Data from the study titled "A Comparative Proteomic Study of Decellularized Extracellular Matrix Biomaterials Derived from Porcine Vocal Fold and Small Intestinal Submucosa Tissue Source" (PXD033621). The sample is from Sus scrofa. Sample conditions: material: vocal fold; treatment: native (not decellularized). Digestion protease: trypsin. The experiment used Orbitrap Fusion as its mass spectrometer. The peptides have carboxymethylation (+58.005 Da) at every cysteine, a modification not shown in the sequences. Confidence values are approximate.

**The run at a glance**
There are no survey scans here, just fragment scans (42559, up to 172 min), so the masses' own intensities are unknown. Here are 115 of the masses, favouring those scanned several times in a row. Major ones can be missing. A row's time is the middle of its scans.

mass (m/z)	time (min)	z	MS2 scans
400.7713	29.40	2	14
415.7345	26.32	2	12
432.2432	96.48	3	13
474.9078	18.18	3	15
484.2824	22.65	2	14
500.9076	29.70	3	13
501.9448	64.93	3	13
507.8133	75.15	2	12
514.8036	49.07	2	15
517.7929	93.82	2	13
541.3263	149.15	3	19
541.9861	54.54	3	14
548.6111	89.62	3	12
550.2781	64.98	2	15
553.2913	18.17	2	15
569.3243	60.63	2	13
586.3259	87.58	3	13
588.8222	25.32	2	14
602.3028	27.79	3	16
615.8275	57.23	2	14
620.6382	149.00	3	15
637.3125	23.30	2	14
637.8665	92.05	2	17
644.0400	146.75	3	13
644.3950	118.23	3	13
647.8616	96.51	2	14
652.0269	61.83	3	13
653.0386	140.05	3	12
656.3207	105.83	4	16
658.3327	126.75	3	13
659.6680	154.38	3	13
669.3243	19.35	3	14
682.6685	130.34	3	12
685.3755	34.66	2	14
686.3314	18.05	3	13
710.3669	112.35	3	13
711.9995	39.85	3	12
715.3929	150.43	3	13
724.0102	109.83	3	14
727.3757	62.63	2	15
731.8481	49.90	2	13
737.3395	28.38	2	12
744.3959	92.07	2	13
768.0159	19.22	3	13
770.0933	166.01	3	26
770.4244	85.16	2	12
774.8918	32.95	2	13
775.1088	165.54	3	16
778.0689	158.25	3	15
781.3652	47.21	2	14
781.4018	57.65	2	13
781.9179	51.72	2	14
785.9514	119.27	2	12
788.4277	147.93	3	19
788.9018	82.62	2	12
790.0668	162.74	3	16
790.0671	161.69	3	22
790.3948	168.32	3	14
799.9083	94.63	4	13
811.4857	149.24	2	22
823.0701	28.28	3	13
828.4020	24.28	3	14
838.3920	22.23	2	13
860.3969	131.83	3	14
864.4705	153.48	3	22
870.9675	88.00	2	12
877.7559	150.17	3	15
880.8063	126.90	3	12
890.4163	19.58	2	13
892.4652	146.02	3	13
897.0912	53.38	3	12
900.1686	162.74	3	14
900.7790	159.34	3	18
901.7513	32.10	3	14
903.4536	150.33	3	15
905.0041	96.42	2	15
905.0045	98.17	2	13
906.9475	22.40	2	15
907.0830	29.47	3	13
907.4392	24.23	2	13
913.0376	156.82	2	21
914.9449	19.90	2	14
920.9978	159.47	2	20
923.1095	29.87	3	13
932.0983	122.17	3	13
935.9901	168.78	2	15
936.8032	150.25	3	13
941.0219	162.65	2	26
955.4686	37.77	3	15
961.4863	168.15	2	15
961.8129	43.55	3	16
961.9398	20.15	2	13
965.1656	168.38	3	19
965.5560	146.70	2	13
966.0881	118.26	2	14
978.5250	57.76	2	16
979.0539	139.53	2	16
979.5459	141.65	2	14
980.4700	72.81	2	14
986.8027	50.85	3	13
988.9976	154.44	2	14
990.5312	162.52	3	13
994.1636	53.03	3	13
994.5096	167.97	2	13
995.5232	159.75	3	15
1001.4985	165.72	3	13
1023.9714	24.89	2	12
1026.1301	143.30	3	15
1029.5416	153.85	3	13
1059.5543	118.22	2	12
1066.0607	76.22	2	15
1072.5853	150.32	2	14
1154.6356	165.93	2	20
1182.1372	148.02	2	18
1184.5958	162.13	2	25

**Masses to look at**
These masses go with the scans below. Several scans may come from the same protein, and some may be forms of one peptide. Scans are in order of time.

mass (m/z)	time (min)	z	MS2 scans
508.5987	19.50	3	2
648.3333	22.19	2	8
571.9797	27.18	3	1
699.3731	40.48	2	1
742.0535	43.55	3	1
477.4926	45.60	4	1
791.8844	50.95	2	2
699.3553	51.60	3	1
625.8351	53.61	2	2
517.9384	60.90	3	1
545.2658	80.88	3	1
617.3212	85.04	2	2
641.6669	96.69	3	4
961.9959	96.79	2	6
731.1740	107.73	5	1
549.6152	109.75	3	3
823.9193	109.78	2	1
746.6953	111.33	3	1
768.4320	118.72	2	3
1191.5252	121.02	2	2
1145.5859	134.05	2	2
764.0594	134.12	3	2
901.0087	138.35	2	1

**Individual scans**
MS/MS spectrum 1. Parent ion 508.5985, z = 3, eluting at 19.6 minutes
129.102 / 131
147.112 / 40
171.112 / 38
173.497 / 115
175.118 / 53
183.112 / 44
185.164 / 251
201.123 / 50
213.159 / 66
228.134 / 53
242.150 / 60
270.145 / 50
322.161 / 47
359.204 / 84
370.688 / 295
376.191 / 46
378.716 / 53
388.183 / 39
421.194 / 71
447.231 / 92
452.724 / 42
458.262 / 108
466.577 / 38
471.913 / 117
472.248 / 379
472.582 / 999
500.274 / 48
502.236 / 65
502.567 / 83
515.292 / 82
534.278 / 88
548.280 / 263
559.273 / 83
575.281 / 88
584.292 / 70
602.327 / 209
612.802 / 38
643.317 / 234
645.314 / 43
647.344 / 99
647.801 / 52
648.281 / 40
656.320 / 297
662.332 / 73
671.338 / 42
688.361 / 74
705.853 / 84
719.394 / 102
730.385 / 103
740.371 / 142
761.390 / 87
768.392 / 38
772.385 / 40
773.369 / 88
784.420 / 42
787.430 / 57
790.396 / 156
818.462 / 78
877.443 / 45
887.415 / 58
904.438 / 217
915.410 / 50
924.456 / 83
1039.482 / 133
Plausible peptides:
#1 IVSGKDYNVTANSR (99%)
From: L-lactate dehydrogenase A chain (LDHA, P00339)
Labelled peaks: 656.320: y12++ | 548.280: y5 | 185.164: a2 | 1039.482: y9 | 647.344: y6 | 447.231: y4 | 575.281: y10-H2O++ | 761.390: y7 | 705.853: y13++ | 924.456: y8 | 584.292: y10++ | 213.159: b2 | 175.118: y1 | 647.801: y12-NH3++ | 376.191: y3 | 877.443: b8 | 388.183: int(SGKD) | 612.802: y11++

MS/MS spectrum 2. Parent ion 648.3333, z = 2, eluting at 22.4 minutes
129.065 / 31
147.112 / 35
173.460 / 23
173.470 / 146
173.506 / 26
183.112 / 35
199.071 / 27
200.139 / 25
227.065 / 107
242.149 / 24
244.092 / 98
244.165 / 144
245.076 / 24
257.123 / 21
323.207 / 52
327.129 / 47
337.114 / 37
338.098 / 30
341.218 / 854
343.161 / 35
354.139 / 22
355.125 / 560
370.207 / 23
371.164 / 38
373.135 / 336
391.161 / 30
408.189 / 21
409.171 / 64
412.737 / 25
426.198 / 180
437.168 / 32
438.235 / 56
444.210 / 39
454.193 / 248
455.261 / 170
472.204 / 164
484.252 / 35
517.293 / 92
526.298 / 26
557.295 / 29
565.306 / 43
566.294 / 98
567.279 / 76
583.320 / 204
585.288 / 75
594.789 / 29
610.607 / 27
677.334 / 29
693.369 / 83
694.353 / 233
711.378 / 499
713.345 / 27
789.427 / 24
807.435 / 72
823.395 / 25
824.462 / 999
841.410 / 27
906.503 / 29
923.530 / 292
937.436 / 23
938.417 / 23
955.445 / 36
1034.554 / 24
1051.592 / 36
Plausible peptides:
#1 EDQVLQQNPPK (99%)
From: Myosin-7 (MYH7, P79293)
Labelled peaks: 824.462: y7 | 341.218: y3 | 355.125: b3-H2O | 711.378: y6 | 373.135: b3 | 923.530: y8 | 454.193: b4-H2O | 694.353: y6-NH3 | 583.320: y5 | 455.261: y4 | 472.204: b4 | 244.165: y2 | 227.065: b2-H2O | 566.294: y5-NH3 | 244.092: int(DQ) | 567.279: b5-H2O | 585.288: b5 | 807.435: y7-NH3 | 438.235: y4-NH3 | 323.207: y3-H2O | 444.210: a4 | 371.164: int(QQN) | 955.445: b8 | 1051.592: y9 | 147.112: y1 | 484.252: int(LQQN) | 343.161: int(DQV) | 557.295: a5 | 906.503: y8-NH3 | 841.410: b7 | 713.345: b6 | 526.298: y9++ | 412.737: y7++ | 823.395: b7-H2O | 242.149: int(LQ) | 1034.554: y9-NH3 | 245.076: b2 | 938.417: b8-NH3 | 937.436: b8-H2O | 370.207: int(LQQ) | 257.123: int(QQ)

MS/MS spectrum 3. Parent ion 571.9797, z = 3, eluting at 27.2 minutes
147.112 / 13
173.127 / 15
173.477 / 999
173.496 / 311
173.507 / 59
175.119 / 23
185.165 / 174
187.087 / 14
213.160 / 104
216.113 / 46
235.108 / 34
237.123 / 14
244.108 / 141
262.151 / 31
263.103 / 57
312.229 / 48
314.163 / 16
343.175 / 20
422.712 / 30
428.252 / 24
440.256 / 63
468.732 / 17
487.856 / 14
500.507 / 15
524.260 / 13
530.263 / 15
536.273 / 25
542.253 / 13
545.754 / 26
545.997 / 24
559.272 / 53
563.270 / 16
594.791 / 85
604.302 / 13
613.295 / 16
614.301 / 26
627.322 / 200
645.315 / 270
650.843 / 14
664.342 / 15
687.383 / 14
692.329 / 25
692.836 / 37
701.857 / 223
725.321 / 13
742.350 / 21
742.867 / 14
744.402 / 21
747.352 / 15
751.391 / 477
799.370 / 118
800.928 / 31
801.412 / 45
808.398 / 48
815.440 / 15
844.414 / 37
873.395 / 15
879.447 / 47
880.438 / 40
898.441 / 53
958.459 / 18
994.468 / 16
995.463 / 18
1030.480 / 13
Plausible peptides:
#1 LVVITAGARQQEGESR (99%)
From: L-lactate dehydrogenase A chain (LDHA, P00339)
Labelled peaks: 751.391: y14++ | 645.315: y12++ | 701.857: y13++ | 185.165: a2 | 213.160: b2 | 594.791: y11++ | 559.272: y10++ | 312.229: b3 | 800.928: y15++ | 262.151: y2 | 175.119: y1

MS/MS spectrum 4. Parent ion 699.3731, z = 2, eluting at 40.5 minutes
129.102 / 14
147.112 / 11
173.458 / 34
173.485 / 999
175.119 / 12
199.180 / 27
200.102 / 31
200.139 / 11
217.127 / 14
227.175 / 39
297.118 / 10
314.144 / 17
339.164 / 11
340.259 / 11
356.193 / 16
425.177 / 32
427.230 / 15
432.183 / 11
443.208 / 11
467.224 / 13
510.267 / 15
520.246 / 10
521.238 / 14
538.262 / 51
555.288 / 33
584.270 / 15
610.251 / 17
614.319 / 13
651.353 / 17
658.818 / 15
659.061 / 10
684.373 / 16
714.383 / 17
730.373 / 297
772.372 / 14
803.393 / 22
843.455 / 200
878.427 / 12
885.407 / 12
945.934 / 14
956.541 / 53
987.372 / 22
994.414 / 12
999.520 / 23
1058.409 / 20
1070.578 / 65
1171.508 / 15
Plausible peptides:
#1 MAPAALLPSWGQR (90%)
From: Large ribosomal subunit protein uL3m (A0A8D1XDJ9)
Labelled peaks: 730.373: y6 | 843.455: y7 | 956.541: y8 | 555.288: b6 | 175.119: y1

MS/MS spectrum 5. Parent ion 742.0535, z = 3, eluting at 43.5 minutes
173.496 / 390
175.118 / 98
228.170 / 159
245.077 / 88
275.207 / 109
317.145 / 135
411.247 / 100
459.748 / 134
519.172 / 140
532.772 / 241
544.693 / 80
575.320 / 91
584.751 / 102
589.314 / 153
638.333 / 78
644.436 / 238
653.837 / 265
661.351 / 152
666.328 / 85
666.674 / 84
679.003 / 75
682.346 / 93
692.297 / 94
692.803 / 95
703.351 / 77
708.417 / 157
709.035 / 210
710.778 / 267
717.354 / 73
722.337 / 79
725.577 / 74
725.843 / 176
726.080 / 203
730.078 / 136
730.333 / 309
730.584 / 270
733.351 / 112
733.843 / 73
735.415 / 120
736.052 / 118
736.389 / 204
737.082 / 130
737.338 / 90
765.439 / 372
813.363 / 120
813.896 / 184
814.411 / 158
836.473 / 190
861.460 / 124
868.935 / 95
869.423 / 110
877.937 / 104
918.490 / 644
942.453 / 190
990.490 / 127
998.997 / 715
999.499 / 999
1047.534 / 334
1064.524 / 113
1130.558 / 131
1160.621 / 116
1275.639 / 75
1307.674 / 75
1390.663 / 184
Plausible peptides:
#1 VKLEQHVDDLEGSLEQEKK (99%)
From: Myosin-7 (MYH7, P79293)
Labelled peaks: 999.499: y17++ iso1 | 998.997: y17++ | 918.490: y8 | 1047.534: y9 | 653.837: b11++ | 532.772: b9++ | 709.035: y18+++ | 736.389: precursor-NH3+++ | 942.453: y16++ | 1390.663: y12 | 813.896: y14++ | 228.170: b2 | 589.314: b10++ | 661.351: y5 | 459.748: y8++ | 990.490: y17-NH3++ | 861.460: y7 | 735.415: b6 | 736.052: precursor-H2O+++ | 1160.621: y10 | 1064.524: b9 | 869.423: y15-NH3++ | 275.207: y2 | 877.937: y15++ | 868.935: y15-H2O++ | 682.346: b12++ | 666.328: y17+++ | 638.333: y11++ | 1275.639: y11 | 717.354: b13-NH3++

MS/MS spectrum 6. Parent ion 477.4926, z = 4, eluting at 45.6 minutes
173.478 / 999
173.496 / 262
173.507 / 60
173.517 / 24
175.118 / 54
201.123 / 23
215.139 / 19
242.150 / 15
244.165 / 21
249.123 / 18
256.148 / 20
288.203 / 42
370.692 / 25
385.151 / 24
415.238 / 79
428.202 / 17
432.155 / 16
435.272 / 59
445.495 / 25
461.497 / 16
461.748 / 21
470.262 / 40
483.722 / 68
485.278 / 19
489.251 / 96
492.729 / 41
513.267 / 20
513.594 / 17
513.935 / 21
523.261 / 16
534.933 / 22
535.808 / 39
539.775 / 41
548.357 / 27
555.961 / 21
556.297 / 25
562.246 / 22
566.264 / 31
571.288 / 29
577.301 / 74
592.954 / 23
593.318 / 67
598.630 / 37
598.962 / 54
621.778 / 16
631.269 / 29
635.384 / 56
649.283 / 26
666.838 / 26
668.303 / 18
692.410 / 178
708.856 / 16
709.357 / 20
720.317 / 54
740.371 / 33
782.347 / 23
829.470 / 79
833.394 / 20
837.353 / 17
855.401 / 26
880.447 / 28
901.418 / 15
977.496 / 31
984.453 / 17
Plausible peptides:
#1 LKGEM[Oxidation]M[Oxidation]DLQHGSLFLR (99%)
From: L-lactate dehydrogenase A chain (LDHA, P00339)
Labelled peaks: 692.410: y6 | 415.238: y7++ | 829.470: y7 | 593.318: y10++ | 435.272: y3 | 635.384: y5 | 598.962: y15+++ iso1 | 175.118: y1 | 288.203: y2 | 470.262: y8-H2O++ | 535.808: y9++ | 598.630: y15+++ | 740.371: y12++ | 548.357: y4 | 666.838: y11++ | 461.748: precursor-CH4SO++++ iso1 | 833.394: y14++ | 837.353: b7 | 461.497: precursor-CH4SO++++

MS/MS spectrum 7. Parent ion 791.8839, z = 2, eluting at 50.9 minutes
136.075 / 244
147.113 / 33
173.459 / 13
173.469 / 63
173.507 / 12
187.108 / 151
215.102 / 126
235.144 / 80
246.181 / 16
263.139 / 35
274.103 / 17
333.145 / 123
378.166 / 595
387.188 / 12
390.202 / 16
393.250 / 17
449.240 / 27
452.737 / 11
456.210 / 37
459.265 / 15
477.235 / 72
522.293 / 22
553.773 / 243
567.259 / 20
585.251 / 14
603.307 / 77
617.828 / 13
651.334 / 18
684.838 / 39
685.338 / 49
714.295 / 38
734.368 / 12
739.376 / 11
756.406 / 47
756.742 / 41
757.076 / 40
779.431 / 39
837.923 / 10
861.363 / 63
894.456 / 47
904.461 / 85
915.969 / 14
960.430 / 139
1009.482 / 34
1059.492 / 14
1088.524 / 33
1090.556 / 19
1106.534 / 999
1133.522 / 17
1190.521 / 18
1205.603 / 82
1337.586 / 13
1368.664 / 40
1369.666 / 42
Plausible peptides:
#1 DVYVPDDKEEFVK (99%)
From: Myosin-7 (MYH7, P79293)
Labelled peaks: 1106.534: y9 | 378.166: b3 | 136.075: imm Y | 553.773: y9++ | 187.108: a2 | 215.102: b2 | 1205.603: y10 | 235.144: int(VY-CO) | 603.307: y10++ | 477.235: b4 | 685.338: y11++ iso1 | 894.456: y7 | 1369.666: y11 iso1 | 1368.664: y11 | 779.431: y6 | 684.838: y11++ | 714.295: int(PDDKEE) | 456.210: int(PDDK) | 263.139: int(VY) | 1009.482: y8 | 1088.524: y9-H2O | 147.113: y1 | 449.240: a4 | 522.293: y4 | 651.334: y5 | 1190.521: b10 | 393.250: y3 | 246.181: y2 | 585.251: int(PDDKE) | 1337.586: b11 | 734.368: y12++ | 387.188: int(KEE)

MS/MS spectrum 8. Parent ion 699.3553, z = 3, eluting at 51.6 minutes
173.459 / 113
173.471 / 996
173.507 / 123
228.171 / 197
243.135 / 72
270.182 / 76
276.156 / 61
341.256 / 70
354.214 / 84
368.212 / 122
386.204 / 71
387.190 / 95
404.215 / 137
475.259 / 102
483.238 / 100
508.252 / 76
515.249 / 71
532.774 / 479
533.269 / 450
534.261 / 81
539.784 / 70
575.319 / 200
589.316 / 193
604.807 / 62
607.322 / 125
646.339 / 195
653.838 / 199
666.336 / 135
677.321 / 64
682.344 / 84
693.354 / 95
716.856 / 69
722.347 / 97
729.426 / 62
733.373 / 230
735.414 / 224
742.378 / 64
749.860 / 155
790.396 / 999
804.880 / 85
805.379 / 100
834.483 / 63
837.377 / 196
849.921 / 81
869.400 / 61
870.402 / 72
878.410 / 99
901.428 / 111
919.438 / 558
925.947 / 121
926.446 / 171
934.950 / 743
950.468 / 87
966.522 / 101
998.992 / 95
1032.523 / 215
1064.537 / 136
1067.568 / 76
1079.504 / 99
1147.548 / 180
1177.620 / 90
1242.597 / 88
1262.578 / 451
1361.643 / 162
Compared with scan 5, the neutral mass is about 128.09 Da lighter. Shared peaks include that scan's b2, b6, b9, b9++, b10++, b11++ and b12++. Shifted by that mass: scan 5's y7 to 733.373 (y6 here), y8 to 790.396 (y7 here), y9 to 919.438 (y8 here), y10 to 1032.523 (y9 here), y11 to 1147.548 (y10 here).
Plausible peptides:
#1 VKLEQHVDDLEGSLEQEK (99%)
From: Myosin-7 (MYH7, P79293)
Labelled peaks: 790.396: y7 | 934.950: y16++ | 919.438: y8 | 532.774: b9++ | 1262.578: y11 | 733.373: y6 | 735.414: b6 | 1032.523: y9 | 653.838: b11++ | 228.171: b2 | 646.339: y5 | 589.316: b10++ | 1147.548: y10 | 926.446: y16-NH3++ | 1361.643: y12 | 749.860: y13++ | 404.215: y3 | 1064.537: b9 | 666.336: y17+++ | 368.212: b6++ | 925.947: y16-H2O++ | 901.428: y8-H2O | 475.259: b8++ | 805.379: y14-NH3++ | 878.410: y15++ | 693.354: precursor-H2O+++ | 387.190: y3-NH3 | 998.992: y17++ | 1177.620: b10 | 804.880: y14-H2O++ | 682.344: b12++ | 508.252: y9-NH3++ | 243.135: int(LE) | 386.204: y3-H2O | 515.249: y4-H2O | 341.256: b3 | 716.856: b13-H2O++ | 834.483: b7 | 869.400: y15-H2O++ | 276.156: y2

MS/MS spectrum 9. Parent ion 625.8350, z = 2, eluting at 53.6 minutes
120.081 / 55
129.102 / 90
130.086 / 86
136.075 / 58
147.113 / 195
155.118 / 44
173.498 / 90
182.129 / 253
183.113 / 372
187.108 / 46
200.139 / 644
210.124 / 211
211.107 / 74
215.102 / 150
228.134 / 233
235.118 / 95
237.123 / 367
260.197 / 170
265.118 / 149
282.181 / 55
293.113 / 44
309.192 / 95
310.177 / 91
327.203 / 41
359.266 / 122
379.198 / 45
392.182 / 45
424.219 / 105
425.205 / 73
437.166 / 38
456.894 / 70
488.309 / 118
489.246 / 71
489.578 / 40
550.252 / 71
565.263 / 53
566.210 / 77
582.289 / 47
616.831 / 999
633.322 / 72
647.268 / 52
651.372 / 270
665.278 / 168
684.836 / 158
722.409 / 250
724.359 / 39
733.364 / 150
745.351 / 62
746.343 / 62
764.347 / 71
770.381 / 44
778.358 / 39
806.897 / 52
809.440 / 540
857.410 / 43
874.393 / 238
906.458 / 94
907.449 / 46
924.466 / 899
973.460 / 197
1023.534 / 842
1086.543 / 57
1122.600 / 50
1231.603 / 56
Plausible peptides:
#1 QVVDSAYEVIK (99%)
From: L-lactate dehydrogenase A chain (LDHA, P00339)
Labelled peaks: 616.831: precursor-H2O++ | 924.466: y8 | 1023.534: y9 | 200.139: a2 | 809.440: y7 | 651.372: y5 | 722.409: y6 | 874.393: b8-H2O | 228.134: b2 | 210.124: b2-H2O | 973.460: b9-H2O | 147.113: y1 | 260.197: y2 | 215.102: int(VD) | 359.266: y3 | 488.309: y4 | 424.219: b4-H2O | 309.192: b3-H2O | 906.458: y8-H2O | 310.177: b3-NH3 | 129.102: y1-H2O | 130.086: y1-NH3 | 211.107: b2-NH3 | 425.205: b4-NH3 | 746.343: b7-NH3 | 745.351: b7-H2O | 136.075: imm Y | 1086.543: b10-H2O | 1122.600: y10 | 582.289: b6-H2O | 187.108: int(VD-CO) | 907.449: y8-NH3 | 392.182: int(YEV) | 293.113: int(YE) | 327.203: b3 | 437.166: int(DSAY)
Looks chimeric with: TYFPHFNLSHGSDQVK, 3+, precursor 626.30. Ions: 265.118: b2 | 633.322: y6 | 770.381: y7 | 857.410: y8 | 1231.603: y11

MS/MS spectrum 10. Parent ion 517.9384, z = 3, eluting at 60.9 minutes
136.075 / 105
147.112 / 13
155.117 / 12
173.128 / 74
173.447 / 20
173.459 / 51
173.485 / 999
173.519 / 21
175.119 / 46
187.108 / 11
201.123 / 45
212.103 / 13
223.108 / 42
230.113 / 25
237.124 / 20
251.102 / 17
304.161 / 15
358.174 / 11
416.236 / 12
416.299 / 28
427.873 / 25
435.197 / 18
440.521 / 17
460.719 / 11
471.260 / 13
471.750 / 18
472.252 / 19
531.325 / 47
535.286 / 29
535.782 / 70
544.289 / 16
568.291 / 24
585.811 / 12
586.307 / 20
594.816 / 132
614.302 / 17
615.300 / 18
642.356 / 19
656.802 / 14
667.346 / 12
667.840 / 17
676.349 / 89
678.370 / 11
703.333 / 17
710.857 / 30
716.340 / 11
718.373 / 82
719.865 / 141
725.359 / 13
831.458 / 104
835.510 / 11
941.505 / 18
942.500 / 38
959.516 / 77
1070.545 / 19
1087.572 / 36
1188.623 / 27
Plausible peptides: unknown

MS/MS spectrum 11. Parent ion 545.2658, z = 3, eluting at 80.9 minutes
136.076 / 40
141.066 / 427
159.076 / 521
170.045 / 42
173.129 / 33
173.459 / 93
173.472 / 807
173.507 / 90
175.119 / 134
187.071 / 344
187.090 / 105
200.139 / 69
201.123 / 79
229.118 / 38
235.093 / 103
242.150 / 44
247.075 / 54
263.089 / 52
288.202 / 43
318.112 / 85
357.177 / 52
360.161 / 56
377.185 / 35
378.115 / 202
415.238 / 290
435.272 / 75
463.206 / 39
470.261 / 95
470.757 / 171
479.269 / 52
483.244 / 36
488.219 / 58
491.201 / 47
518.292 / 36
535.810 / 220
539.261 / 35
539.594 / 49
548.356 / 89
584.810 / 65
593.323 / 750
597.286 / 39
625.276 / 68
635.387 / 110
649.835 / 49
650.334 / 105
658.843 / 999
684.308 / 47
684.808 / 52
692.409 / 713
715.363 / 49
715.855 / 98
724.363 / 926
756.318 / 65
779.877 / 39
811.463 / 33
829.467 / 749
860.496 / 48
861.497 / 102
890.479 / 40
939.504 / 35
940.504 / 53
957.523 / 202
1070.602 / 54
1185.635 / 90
Compared with scan 6, the neutral mass is about 273.17 Da lighter. The peaks in common include that scan's y3, y4, y5, y6, y7, y7++, y9++ and y10++.
Plausible peptides:
#1 GEMMDLQHGSLFLR (99%)
From: L-lactate dehydrogenase A chain (LDHA, P00339)
Labelled peaks: 658.843: y11++ | 724.363: y12++ | 593.323: y10++ | 829.467: y7 | 692.409: y6 | 159.076: a2 | 187.071: b2 | 415.238: y7++ | 535.810: y9++ | 957.523: y8 | 378.115: int(MMD) | 470.757: y8-NH3++ | 175.119: y1 | 635.387: y5 | 650.334: y11-NH3++ | 235.093: int(MM-CO) | 715.855: y12-NH3++ | 470.261: y8-H2O++ | 1185.635: y10 | 548.356: y4 | 318.112: b3 | 201.123: int(SL) | 435.272: y3 | 584.810: y10-NH3++ | 488.219: int(MDLQ) | 360.161: int(MDL) | 247.075: int(MD) | 1070.602: y9 | 940.504: y8-NH3 | 263.089: int(MM) | 479.269: y8++ | 357.177: int(DLQ) | 649.835: y11-H2O++ | 539.594: precursor-NH3+++ | 715.363: y12-H2O++ | 491.201: b9-H2O++ | 242.150: int(LQ) | 288.202: y2 | 779.877: y13-H2O++ | 229.118: int(DL) | 483.244: y12+++ | 539.261: precursor-H2O+++ | 811.463: y7-H2O | 173.129: int(SL-CO)

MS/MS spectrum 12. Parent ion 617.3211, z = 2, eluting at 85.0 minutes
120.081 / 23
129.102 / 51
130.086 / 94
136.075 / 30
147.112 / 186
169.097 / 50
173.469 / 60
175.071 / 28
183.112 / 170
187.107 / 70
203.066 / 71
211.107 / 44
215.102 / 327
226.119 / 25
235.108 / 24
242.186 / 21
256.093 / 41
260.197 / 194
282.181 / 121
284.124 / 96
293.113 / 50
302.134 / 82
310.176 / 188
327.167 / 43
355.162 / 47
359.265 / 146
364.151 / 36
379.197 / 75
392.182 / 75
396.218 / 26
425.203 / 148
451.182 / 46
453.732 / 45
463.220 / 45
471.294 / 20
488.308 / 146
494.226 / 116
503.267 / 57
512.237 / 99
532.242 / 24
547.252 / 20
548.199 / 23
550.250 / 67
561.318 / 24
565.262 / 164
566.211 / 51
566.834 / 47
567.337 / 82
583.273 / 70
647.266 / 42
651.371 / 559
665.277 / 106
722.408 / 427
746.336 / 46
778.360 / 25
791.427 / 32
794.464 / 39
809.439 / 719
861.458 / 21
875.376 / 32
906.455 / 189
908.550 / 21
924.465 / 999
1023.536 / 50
Against scan 9, the neutral mass is about 17.03 Da lighter. Recurring here: that scan's y2, y3, y4, y5, y6, y7, y8 and y9. Moved by the same mass: scan 9's b2 to 211.107, b3 to 310.176.
Plausible peptides:
#1 [Gln->pyro-Glu]-QVVDSAYEVIK (99%)
From: L-lactate dehydrogenase A chain (LDHA, P00339)
Labelled peaks: 924.465: y8 | 809.439: y7 | 651.371: y5 | 722.408: y6 | 215.102: int(VD) | 260.197: y2 | 906.455: y8-H2O | 310.176: b3 | 147.112: y1 | 183.112: a2 | 565.262: b6-H2O | 425.203: b4 | 359.265: y3 | 488.308: y4 | 282.181: a3 | 494.226: b5-H2O | 512.237: b5 | 284.124: int(VDS-H2O) | 130.086: y1-NH3 | 302.134: int(VDS) | 392.182: int(YEV) | 203.066: int(DS) | 187.107: int(VD-CO) | 583.273: b6 | 503.267: y9-H2O++ | 129.102: y1-H2O | 1023.536: y9 | 293.113: int(YE) | 746.336: b7 | 451.182: int(SAYE) | 453.732: y8-H2O++ | 463.220: int(AYEV) | 211.107: b2 | 364.151: int(AYE) | 875.376: b8 | 791.427: y7-H2O | 136.075: imm Y | 175.071: int(DS-CO) | 396.218: y7-H2O++ | 235.108: int(AY) | 242.186: y2-H2O

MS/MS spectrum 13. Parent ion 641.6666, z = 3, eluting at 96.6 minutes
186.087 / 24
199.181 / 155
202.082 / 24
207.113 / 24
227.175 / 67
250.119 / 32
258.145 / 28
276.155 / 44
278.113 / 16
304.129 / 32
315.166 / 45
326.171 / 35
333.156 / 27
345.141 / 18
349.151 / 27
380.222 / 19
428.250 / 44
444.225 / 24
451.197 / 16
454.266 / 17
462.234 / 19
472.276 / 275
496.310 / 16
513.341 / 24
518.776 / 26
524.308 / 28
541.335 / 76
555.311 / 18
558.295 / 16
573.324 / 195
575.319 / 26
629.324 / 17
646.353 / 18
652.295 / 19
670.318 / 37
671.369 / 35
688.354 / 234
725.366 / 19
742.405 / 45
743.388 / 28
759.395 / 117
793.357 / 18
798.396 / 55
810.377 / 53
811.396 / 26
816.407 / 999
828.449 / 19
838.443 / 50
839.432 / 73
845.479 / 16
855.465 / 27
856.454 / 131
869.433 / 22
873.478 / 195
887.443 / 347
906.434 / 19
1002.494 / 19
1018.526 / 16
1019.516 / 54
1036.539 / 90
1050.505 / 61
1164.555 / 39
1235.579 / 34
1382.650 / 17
Plausible peptides:
#1 LLSNLFANYAGADTPVEK (99%)
From: Myosin-7 (MYH7, P79293)
Labelled peaks: 816.407: y8 | 887.443: y9 | 472.276: y4 | 688.354: y6 | 573.324: y5 | 873.478: b8 | 199.181: a2 | 856.454: b8-NH3 | 759.395: y7 | 1036.539: b9 | 541.335: b5 | 227.175: b2 | 1050.505: y10 | 798.396: y8-H2O | 1019.516: b9-NH3 | 742.405: b7-NH3 | 315.166: int(LSN) | 276.155: y2 | 428.250: b4 | 1164.555: y11 | 671.369: b6-NH3 | 326.171: int(PVE) | 1235.579: y12 | 250.119: int(NY-CO) | 258.145: y2-H2O | 524.308: b5-NH3 | 349.151: int(ANY) | 855.465: b8-H2O | 333.156: int(FAN) | 186.087: int(AN) | 513.341: a5 | 444.225: y9++ | 202.082: int(SN) | 869.433: y9-H2O | 462.234: int(SNLF) | 345.141: int(GADT) | 555.311: y5-H2O | 454.266: y4-H2O | 1382.650: y13 | 1018.526: b9-H2O | 278.113: int(NY)

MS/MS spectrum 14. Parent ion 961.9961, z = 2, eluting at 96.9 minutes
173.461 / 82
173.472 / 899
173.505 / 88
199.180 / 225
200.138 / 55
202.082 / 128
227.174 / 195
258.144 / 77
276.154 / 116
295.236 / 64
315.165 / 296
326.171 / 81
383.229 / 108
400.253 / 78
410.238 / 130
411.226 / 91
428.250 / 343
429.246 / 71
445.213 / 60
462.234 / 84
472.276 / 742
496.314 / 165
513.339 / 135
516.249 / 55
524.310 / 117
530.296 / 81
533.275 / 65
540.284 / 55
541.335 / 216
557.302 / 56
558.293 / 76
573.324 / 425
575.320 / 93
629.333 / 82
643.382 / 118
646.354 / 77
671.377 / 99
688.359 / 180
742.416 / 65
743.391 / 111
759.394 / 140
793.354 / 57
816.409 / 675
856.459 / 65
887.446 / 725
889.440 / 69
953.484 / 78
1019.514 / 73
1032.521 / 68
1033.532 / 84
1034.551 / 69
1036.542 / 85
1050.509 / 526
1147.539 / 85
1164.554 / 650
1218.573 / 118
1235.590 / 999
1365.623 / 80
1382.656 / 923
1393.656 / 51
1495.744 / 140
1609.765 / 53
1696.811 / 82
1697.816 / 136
The same neutral mass as scan 13, in a different charge state and at about the same time. Shared peaks include that scan's y5, y7, y8, y9, y10, y11, y12 and y13.
Plausible peptides:
#1 LLSNLFANYAGADTPVEK (99%)
From: Myosin-7 (MYH7, P79293)
Labelled peaks: 1235.590: y12 | 1382.656: y13 | 472.276: y4 | 887.446: y9 | 816.409: y8 | 1164.554: y11 | 1050.509: y10 | 573.324: y5 | 428.250: b4 | 315.165: int(LSN) | 199.180: a2 | 541.335: b5 | 227.174: b2 | 759.394: y7 | 1495.744: y14 | 1697.816: y16 iso1 | 513.339: a5 | 410.238: b4-H2O | 202.082: int(SN) | 1218.573: y12-NH3 | 524.310: b5-NH3 | 276.154: y2 | 671.377: b6-NH3 | 411.226: b4-NH3 | 1036.542: b9 | 462.234: int(SNLF) | 1696.811: y16 | 326.171: int(PVE) | 1365.623: y13-NH3 | 953.484: precursor-NH3++ | 400.253: a4 | 258.144: y2-H2O | 1019.514: b9-NH3 | 742.416: b7-NH3 | 856.459: b8-NH3

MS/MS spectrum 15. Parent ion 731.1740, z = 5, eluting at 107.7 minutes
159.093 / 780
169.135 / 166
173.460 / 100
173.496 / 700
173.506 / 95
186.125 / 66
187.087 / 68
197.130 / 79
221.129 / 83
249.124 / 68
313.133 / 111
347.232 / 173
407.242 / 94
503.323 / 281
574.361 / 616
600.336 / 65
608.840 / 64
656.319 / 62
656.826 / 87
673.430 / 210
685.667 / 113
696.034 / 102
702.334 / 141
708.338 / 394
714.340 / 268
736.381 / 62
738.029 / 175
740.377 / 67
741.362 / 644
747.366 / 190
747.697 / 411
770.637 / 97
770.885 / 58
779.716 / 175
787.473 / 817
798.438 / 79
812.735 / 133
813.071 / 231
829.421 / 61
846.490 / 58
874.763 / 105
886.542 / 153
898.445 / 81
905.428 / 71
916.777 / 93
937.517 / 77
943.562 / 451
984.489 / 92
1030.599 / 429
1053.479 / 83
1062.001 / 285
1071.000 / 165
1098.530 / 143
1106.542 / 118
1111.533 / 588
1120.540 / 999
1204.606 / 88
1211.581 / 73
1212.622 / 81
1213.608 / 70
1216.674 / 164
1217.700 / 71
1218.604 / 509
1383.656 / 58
Plausible peptides:
#1 LGVHPLSCHGWILGEHGDSSVPVWSGVNVAGVSLK (90%)
From: L-lactate dehydrogenase A chain (LDHA, P00339)
Labelled peaks: 1120.540: b21++ | 787.473: y8 | 159.093: imm W | 574.361: y6 | 1111.533: b21-H2O++ | 1218.604: b23++ | 943.562: y10 | 1030.599: y11 | 747.697: b21+++ iso1 | 1062.001: b20-H2O++ | 503.323: y5 | 714.340: b20+++ | 813.071: b23+++ iso1 | 673.430: y7 | 747.366: b21+++ | 779.716: b22+++ | 347.232: y3 | 169.135: int(VP-CO) | 1071.000: b20++ | 1216.674: y12 | 886.542: y9 | 812.735: b23+++ | 874.763: b24+++ | 407.242: b4 | 984.489: b9-H2O | 197.130: int(VP) | 600.336: y12-NH3++ | 608.840: y12++ | 656.319: b18+++ | 736.381: b13++ | 829.421: b15++ | 1383.656: b26++

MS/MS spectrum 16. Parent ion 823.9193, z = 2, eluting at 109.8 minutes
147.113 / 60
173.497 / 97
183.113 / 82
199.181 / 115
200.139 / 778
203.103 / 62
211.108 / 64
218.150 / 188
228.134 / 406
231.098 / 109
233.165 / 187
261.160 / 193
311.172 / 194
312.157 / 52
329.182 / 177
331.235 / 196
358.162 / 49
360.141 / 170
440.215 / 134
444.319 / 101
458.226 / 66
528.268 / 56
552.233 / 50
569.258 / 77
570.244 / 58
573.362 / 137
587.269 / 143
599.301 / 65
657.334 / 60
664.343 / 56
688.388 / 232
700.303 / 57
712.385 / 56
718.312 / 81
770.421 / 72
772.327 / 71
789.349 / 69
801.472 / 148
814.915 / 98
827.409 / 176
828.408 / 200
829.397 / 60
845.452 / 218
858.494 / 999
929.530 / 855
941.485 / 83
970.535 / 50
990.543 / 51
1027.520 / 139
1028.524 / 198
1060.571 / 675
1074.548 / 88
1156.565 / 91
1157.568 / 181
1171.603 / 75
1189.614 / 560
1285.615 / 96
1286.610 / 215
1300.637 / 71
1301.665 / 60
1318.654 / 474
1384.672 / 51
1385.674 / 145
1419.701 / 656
Plausible peptides:
#1 NLTEEMAGLDEIIAK (99%)
From: Myosin-7 (MYH7, P79293)
Labelled peaks: 858.494: y8 | 929.530: y9 | 200.139: a2 | 1060.571: y10 | 1419.701: y13 | 1189.614: y11 | 1318.654: y12 | 228.134: b2 | 688.388: y6 | 331.235: y3 | 311.172: b3-H2O | 218.150: y2 | 329.182: b3 | 360.141: int(TEE) | 801.472: y7 | 587.269: b5 | 573.362: y5 | 440.215: b4-H2O | 231.098: int(TE) | 444.319: y4 | 814.915: precursor-H2O++ | 718.312: b6 | 569.258: b5-H2O | 1171.603: y11-H2O | 1300.637: y12-H2O | 789.349: b7 | 458.226: b4 | 211.108: b2-NH3 | 203.103: int(TE-CO) | 147.113: y1 | 570.244: b5-NH3 | 700.303: b6-H2O | 312.157: b3-NH3 | 358.162: int(LDE)

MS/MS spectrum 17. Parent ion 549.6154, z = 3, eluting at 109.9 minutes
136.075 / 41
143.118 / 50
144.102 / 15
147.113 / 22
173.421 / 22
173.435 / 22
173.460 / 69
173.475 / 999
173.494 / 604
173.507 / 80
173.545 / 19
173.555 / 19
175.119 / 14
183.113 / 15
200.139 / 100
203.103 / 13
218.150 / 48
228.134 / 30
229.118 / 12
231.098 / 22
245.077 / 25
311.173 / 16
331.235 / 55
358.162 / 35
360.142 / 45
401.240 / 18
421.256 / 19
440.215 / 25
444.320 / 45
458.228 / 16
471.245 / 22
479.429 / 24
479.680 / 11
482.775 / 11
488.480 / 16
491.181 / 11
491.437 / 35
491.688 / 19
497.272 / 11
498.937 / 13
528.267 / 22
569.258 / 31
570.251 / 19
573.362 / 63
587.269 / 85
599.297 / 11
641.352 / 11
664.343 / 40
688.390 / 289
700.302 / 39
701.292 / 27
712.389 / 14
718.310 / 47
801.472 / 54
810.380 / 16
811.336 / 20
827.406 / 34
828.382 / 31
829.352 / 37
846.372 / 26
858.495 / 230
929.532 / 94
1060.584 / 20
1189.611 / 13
Same neutral mass as scan 16, at another charge and at about the same time. Recurring here: that scan's y4, y5, y6, y7, y8, y9, y10 and y11.
Plausible peptides:
#1 NLTEEMAGLDEIIAK (99%)
From: Myosin-7 (MYH7, P79293)
Labelled peaks: 688.390: y6 | 858.495: y8 | 200.139: a2 | 929.532: y9 | 587.269: b5 | 573.362: y5 | 331.235: y3 | 801.472: y7 | 218.150: y2 | 718.310: b6 | 360.142: int(TEE) | 444.320: y4 | 700.302: b6-H2O | 358.162: int(LDE) | 569.258: b5-H2O | 228.134: b2 | 846.372: b8 | 440.215: b4-H2O | 147.113: y1 | 471.245: int(LDEI) | 1060.584: y10 | 401.240: y7++ | 458.228: b4 | 311.173: b3-H2O | 1189.611: y11 | 491.181: int(TEEM)

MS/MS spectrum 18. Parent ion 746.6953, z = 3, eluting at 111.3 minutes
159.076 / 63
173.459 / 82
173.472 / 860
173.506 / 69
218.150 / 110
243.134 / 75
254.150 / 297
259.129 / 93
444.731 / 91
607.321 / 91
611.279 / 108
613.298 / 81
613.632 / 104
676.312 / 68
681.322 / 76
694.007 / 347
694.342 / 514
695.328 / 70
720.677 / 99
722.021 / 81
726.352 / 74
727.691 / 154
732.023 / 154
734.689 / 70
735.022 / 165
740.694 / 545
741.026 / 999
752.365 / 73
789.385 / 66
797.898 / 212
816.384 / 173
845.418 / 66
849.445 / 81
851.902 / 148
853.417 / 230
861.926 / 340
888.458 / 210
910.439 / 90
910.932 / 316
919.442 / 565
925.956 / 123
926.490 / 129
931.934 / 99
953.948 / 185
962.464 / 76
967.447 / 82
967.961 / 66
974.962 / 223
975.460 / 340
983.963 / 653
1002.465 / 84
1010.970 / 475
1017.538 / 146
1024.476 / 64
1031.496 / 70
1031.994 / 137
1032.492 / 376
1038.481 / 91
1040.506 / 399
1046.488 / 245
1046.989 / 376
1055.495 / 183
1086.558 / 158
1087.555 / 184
Plausible peptides: unassigned

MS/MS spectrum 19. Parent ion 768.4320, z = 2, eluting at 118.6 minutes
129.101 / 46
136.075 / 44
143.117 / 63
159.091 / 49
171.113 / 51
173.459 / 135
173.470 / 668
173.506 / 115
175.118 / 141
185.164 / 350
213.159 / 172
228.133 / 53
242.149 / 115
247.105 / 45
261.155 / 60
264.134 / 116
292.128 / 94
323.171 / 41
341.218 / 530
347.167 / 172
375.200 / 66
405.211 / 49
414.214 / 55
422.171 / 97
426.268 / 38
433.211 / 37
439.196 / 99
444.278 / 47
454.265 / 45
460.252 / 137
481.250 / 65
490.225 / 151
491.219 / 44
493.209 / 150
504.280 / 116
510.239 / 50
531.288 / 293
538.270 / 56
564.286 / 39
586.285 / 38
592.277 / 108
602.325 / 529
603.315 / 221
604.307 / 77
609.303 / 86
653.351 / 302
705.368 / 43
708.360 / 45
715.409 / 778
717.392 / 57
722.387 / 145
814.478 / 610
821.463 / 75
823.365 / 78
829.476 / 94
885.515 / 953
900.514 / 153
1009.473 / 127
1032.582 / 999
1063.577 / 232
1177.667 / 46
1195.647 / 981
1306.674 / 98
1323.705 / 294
Plausible peptides:
#1 VIQYFAVIAAIGDR (99%)
From: Myosin-7 (MYH7, P79293)
Labelled peaks: 1032.582: y10 | 1195.647: y11 | 885.515: y9 | 715.409: y7 | 814.478: y8 | 341.218: b3 | 602.325: y6 | 185.164: a2 | 653.351: y12-H2O++ | 1323.705: y12 | 531.288: y5 | 213.159: b2 | 347.167: y3 | 722.387: b6 | 175.118: y1 | 460.252: y4 | 504.280: b4 | 264.134: int(QY-CO) | 242.149: int(IQ) | 439.196: int(QYF) | 1306.674: y12-NH3 | 292.128: int(QY) | 821.463: b7 | 143.117: int(AV-CO) | 171.113: int(AV) | 405.211: int(IQY) | 136.075: imm Y

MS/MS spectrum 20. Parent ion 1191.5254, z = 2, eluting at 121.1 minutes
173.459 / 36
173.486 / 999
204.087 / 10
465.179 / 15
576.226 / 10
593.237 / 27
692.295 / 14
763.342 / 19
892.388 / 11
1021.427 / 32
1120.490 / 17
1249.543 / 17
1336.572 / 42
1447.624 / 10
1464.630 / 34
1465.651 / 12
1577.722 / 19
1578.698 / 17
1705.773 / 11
Plausible peptides:
#1 MESDLTQLQSEVEEAVQECR (99%)
From: a variant or close relative of Myosin-7 (MYH7, P79293)
Labelled peaks: 1336.572: y11 | 1464.630: y12 | 1021.427: y8 | 593.237: y4 | 763.342: y6 | 1577.722: y13 | 1249.543: y10 | 1120.490: y9 | 465.179: y3 | 692.295: y5 | 892.388: y7 | 1705.773: y14 | 1447.624: y12-NH3 | 576.226: b5

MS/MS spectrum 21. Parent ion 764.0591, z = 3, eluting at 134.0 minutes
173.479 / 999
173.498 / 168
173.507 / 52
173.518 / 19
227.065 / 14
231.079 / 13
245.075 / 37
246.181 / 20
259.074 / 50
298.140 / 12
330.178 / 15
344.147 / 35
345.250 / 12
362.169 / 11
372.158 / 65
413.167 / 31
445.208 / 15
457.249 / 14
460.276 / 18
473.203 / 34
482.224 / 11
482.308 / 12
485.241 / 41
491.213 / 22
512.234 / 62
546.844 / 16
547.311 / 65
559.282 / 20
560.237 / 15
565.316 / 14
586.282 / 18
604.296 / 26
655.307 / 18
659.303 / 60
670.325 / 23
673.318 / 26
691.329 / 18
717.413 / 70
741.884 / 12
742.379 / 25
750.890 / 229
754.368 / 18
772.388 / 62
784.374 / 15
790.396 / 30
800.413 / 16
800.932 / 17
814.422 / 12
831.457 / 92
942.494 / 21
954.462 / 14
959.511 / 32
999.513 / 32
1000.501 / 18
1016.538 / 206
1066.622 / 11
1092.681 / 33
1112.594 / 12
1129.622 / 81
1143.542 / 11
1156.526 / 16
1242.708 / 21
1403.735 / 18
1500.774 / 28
Plausible peptides:
#1 EDVFLSVPCILGQNGISDVVK (99%)
From: L-lactate dehydrogenase A chain (LDHA, P00339)
Labelled peaks: 750.890: y14++ | 1016.538: y10 | 831.457: y8 | 1129.622: y11 | 717.413: y7 | 372.158: int(PCI) | 547.311: y5 | 772.388: b7-H2O | 259.074: int(PC) | 485.241: int(PCIL) | 245.075: b2 | 344.147: b3 | 473.203: b4-H2O | 959.511: y9 | 999.513: y10-NH3 | 790.396: b7 | 1500.774: y14 | 604.296: b5 | 673.318: b6-H2O | 742.379: y14-NH3++ | 670.325: int(PCILGQ) | 491.213: b4 | 942.494: y9-NH3 | 1242.708: y12 | 246.181: y2 | 691.329: b6 | 586.282: b5-H2O | 1403.735: y13 | 460.276: y4 | 565.316: y11++ | 227.065: b2-H2O | 231.079: int(PC-CO) | 345.250: y3 | 1112.594: y11-NH3 | 741.884: y14-H2O++ | 814.422: y8-NH3 | 1143.542: b10-H2O | 362.169: int(DVF)

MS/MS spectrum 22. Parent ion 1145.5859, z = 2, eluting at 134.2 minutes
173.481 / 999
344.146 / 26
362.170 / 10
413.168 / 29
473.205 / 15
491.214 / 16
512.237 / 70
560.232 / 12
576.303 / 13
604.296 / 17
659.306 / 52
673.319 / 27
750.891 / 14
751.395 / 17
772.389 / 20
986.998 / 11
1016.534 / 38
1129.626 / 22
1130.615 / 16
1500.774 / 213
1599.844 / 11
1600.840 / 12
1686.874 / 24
Same neutral mass as scan 21, in a different charge state and at about the same time. The peaks in common include that scan's b3, b4, b5, y10, y11, y14 and y14++.
Plausible peptides:
#1 EDVFLSVPCILGQNGISDVVK (90%)
From: L-lactate dehydrogenase A chain (LDHA, P00339)
Labelled peaks: 1500.774: y14 | 1016.534: y10 | 673.319: b6-H2O | 344.146: b3 | 1686.874: y16 | 1129.626: y11 | 772.389: b7-H2O | 604.296: b5 | 751.395: y14++ iso1 | 491.214: b4 | 473.205: b4-H2O | 750.891: y14++ | 576.303: a5 | 1600.840: y15 iso1 | 1599.844: y15 | 362.170: int(DVF)

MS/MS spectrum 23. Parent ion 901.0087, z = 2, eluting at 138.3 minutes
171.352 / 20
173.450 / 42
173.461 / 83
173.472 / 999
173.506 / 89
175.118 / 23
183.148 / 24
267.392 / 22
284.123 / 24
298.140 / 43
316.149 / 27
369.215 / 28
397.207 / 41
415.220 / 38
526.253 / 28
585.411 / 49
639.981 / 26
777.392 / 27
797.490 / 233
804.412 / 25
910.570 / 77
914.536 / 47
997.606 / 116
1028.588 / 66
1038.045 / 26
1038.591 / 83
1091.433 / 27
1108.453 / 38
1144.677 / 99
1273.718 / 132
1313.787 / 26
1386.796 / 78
Plausible peptides:
#1 LDSVIEFSIPDALLIR (99%)
From: Adenylate kinase 2, mitochondrial (AK2, A0A8D1JLC3)
Labelled peaks: 797.490: y7 | 1273.718: y11 | 997.606: y9 | 1144.677: y10 | 1386.796: y12 | 910.570: y8 | 585.411: y5 | 298.140: b3-H2O | 397.207: b4-H2O | 415.220: b4 | 316.149: b3 | 804.412: b7 | 284.123: int(PDA) | 175.118: y1

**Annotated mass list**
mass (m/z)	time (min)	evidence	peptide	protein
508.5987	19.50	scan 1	IVSGKDYNVTANSR	LDHA
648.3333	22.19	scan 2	EDQVLQQNPPK	MYH7
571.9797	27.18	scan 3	LVVITAGARQQEGESR	LDHA
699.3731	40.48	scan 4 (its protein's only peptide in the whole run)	MAPAALLPSWGQR	Large ribosomal subunit protein uL3m (A0A8D1XDJ9) (rests on one peptide)
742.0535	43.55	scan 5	VKLEQHVDDLEGSLEQEKK	MYH7
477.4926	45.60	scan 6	LKGEM[Oxidation]M[Oxidation]DLQHGSLFLR	LDHA
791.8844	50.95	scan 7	DVYVPDDKEEFVK	MYH7
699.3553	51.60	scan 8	VKLEQHVDDLEGSLEQEK	MYH7
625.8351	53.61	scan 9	QVVDSAYEVIK	LDHA
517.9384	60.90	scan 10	not assigned	-
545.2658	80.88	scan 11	GEMMDLQHGSLFLR	LDHA
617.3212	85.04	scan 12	[Gln->pyro-Glu]-QVVDSAYEVIK	LDHA
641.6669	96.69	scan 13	LLSNLFANYAGADTPVEK	MYH7
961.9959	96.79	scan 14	LLSNLFANYAGADTPVEK	MYH7
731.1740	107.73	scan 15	LGVHPLSCHGWILGEHGDSSVPVWSGVNVAGVSLK	LDHA
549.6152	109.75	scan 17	NLTEEMAGLDEIIAK	MYH7
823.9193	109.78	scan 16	NLTEEMAGLDEIIAK	MYH7
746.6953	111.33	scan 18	not assigned	-
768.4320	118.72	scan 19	VIQYFAVIAAIGDR	MYH7
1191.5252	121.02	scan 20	MESDLTQLQSEVEEAVQECR	a variant or close relative of MYH7
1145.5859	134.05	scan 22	EDVFLSVPCILGQNGISDVVK	LDHA
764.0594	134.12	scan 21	EDVFLSVPCILGQNGISDVVK	LDHA
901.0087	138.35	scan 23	LDSVIEFSIPDALLIR	AK2

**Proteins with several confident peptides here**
- Scans 1, 3, 6, 9, 11, 12, 15, 21 and 22: 7 peptides of L-lactate dehydrogenase A chain (LDHA, P00339). These scans cover residues 58-73, 77-106, 178-212, 233-243 and 285-305 of its 332 residues.
- Scans 2, 5, 7, 8, 13, 14, 16, 17, 19 and 20: 8 peptides of Myosin-7 (MYH7, P79293) or of its close relatives.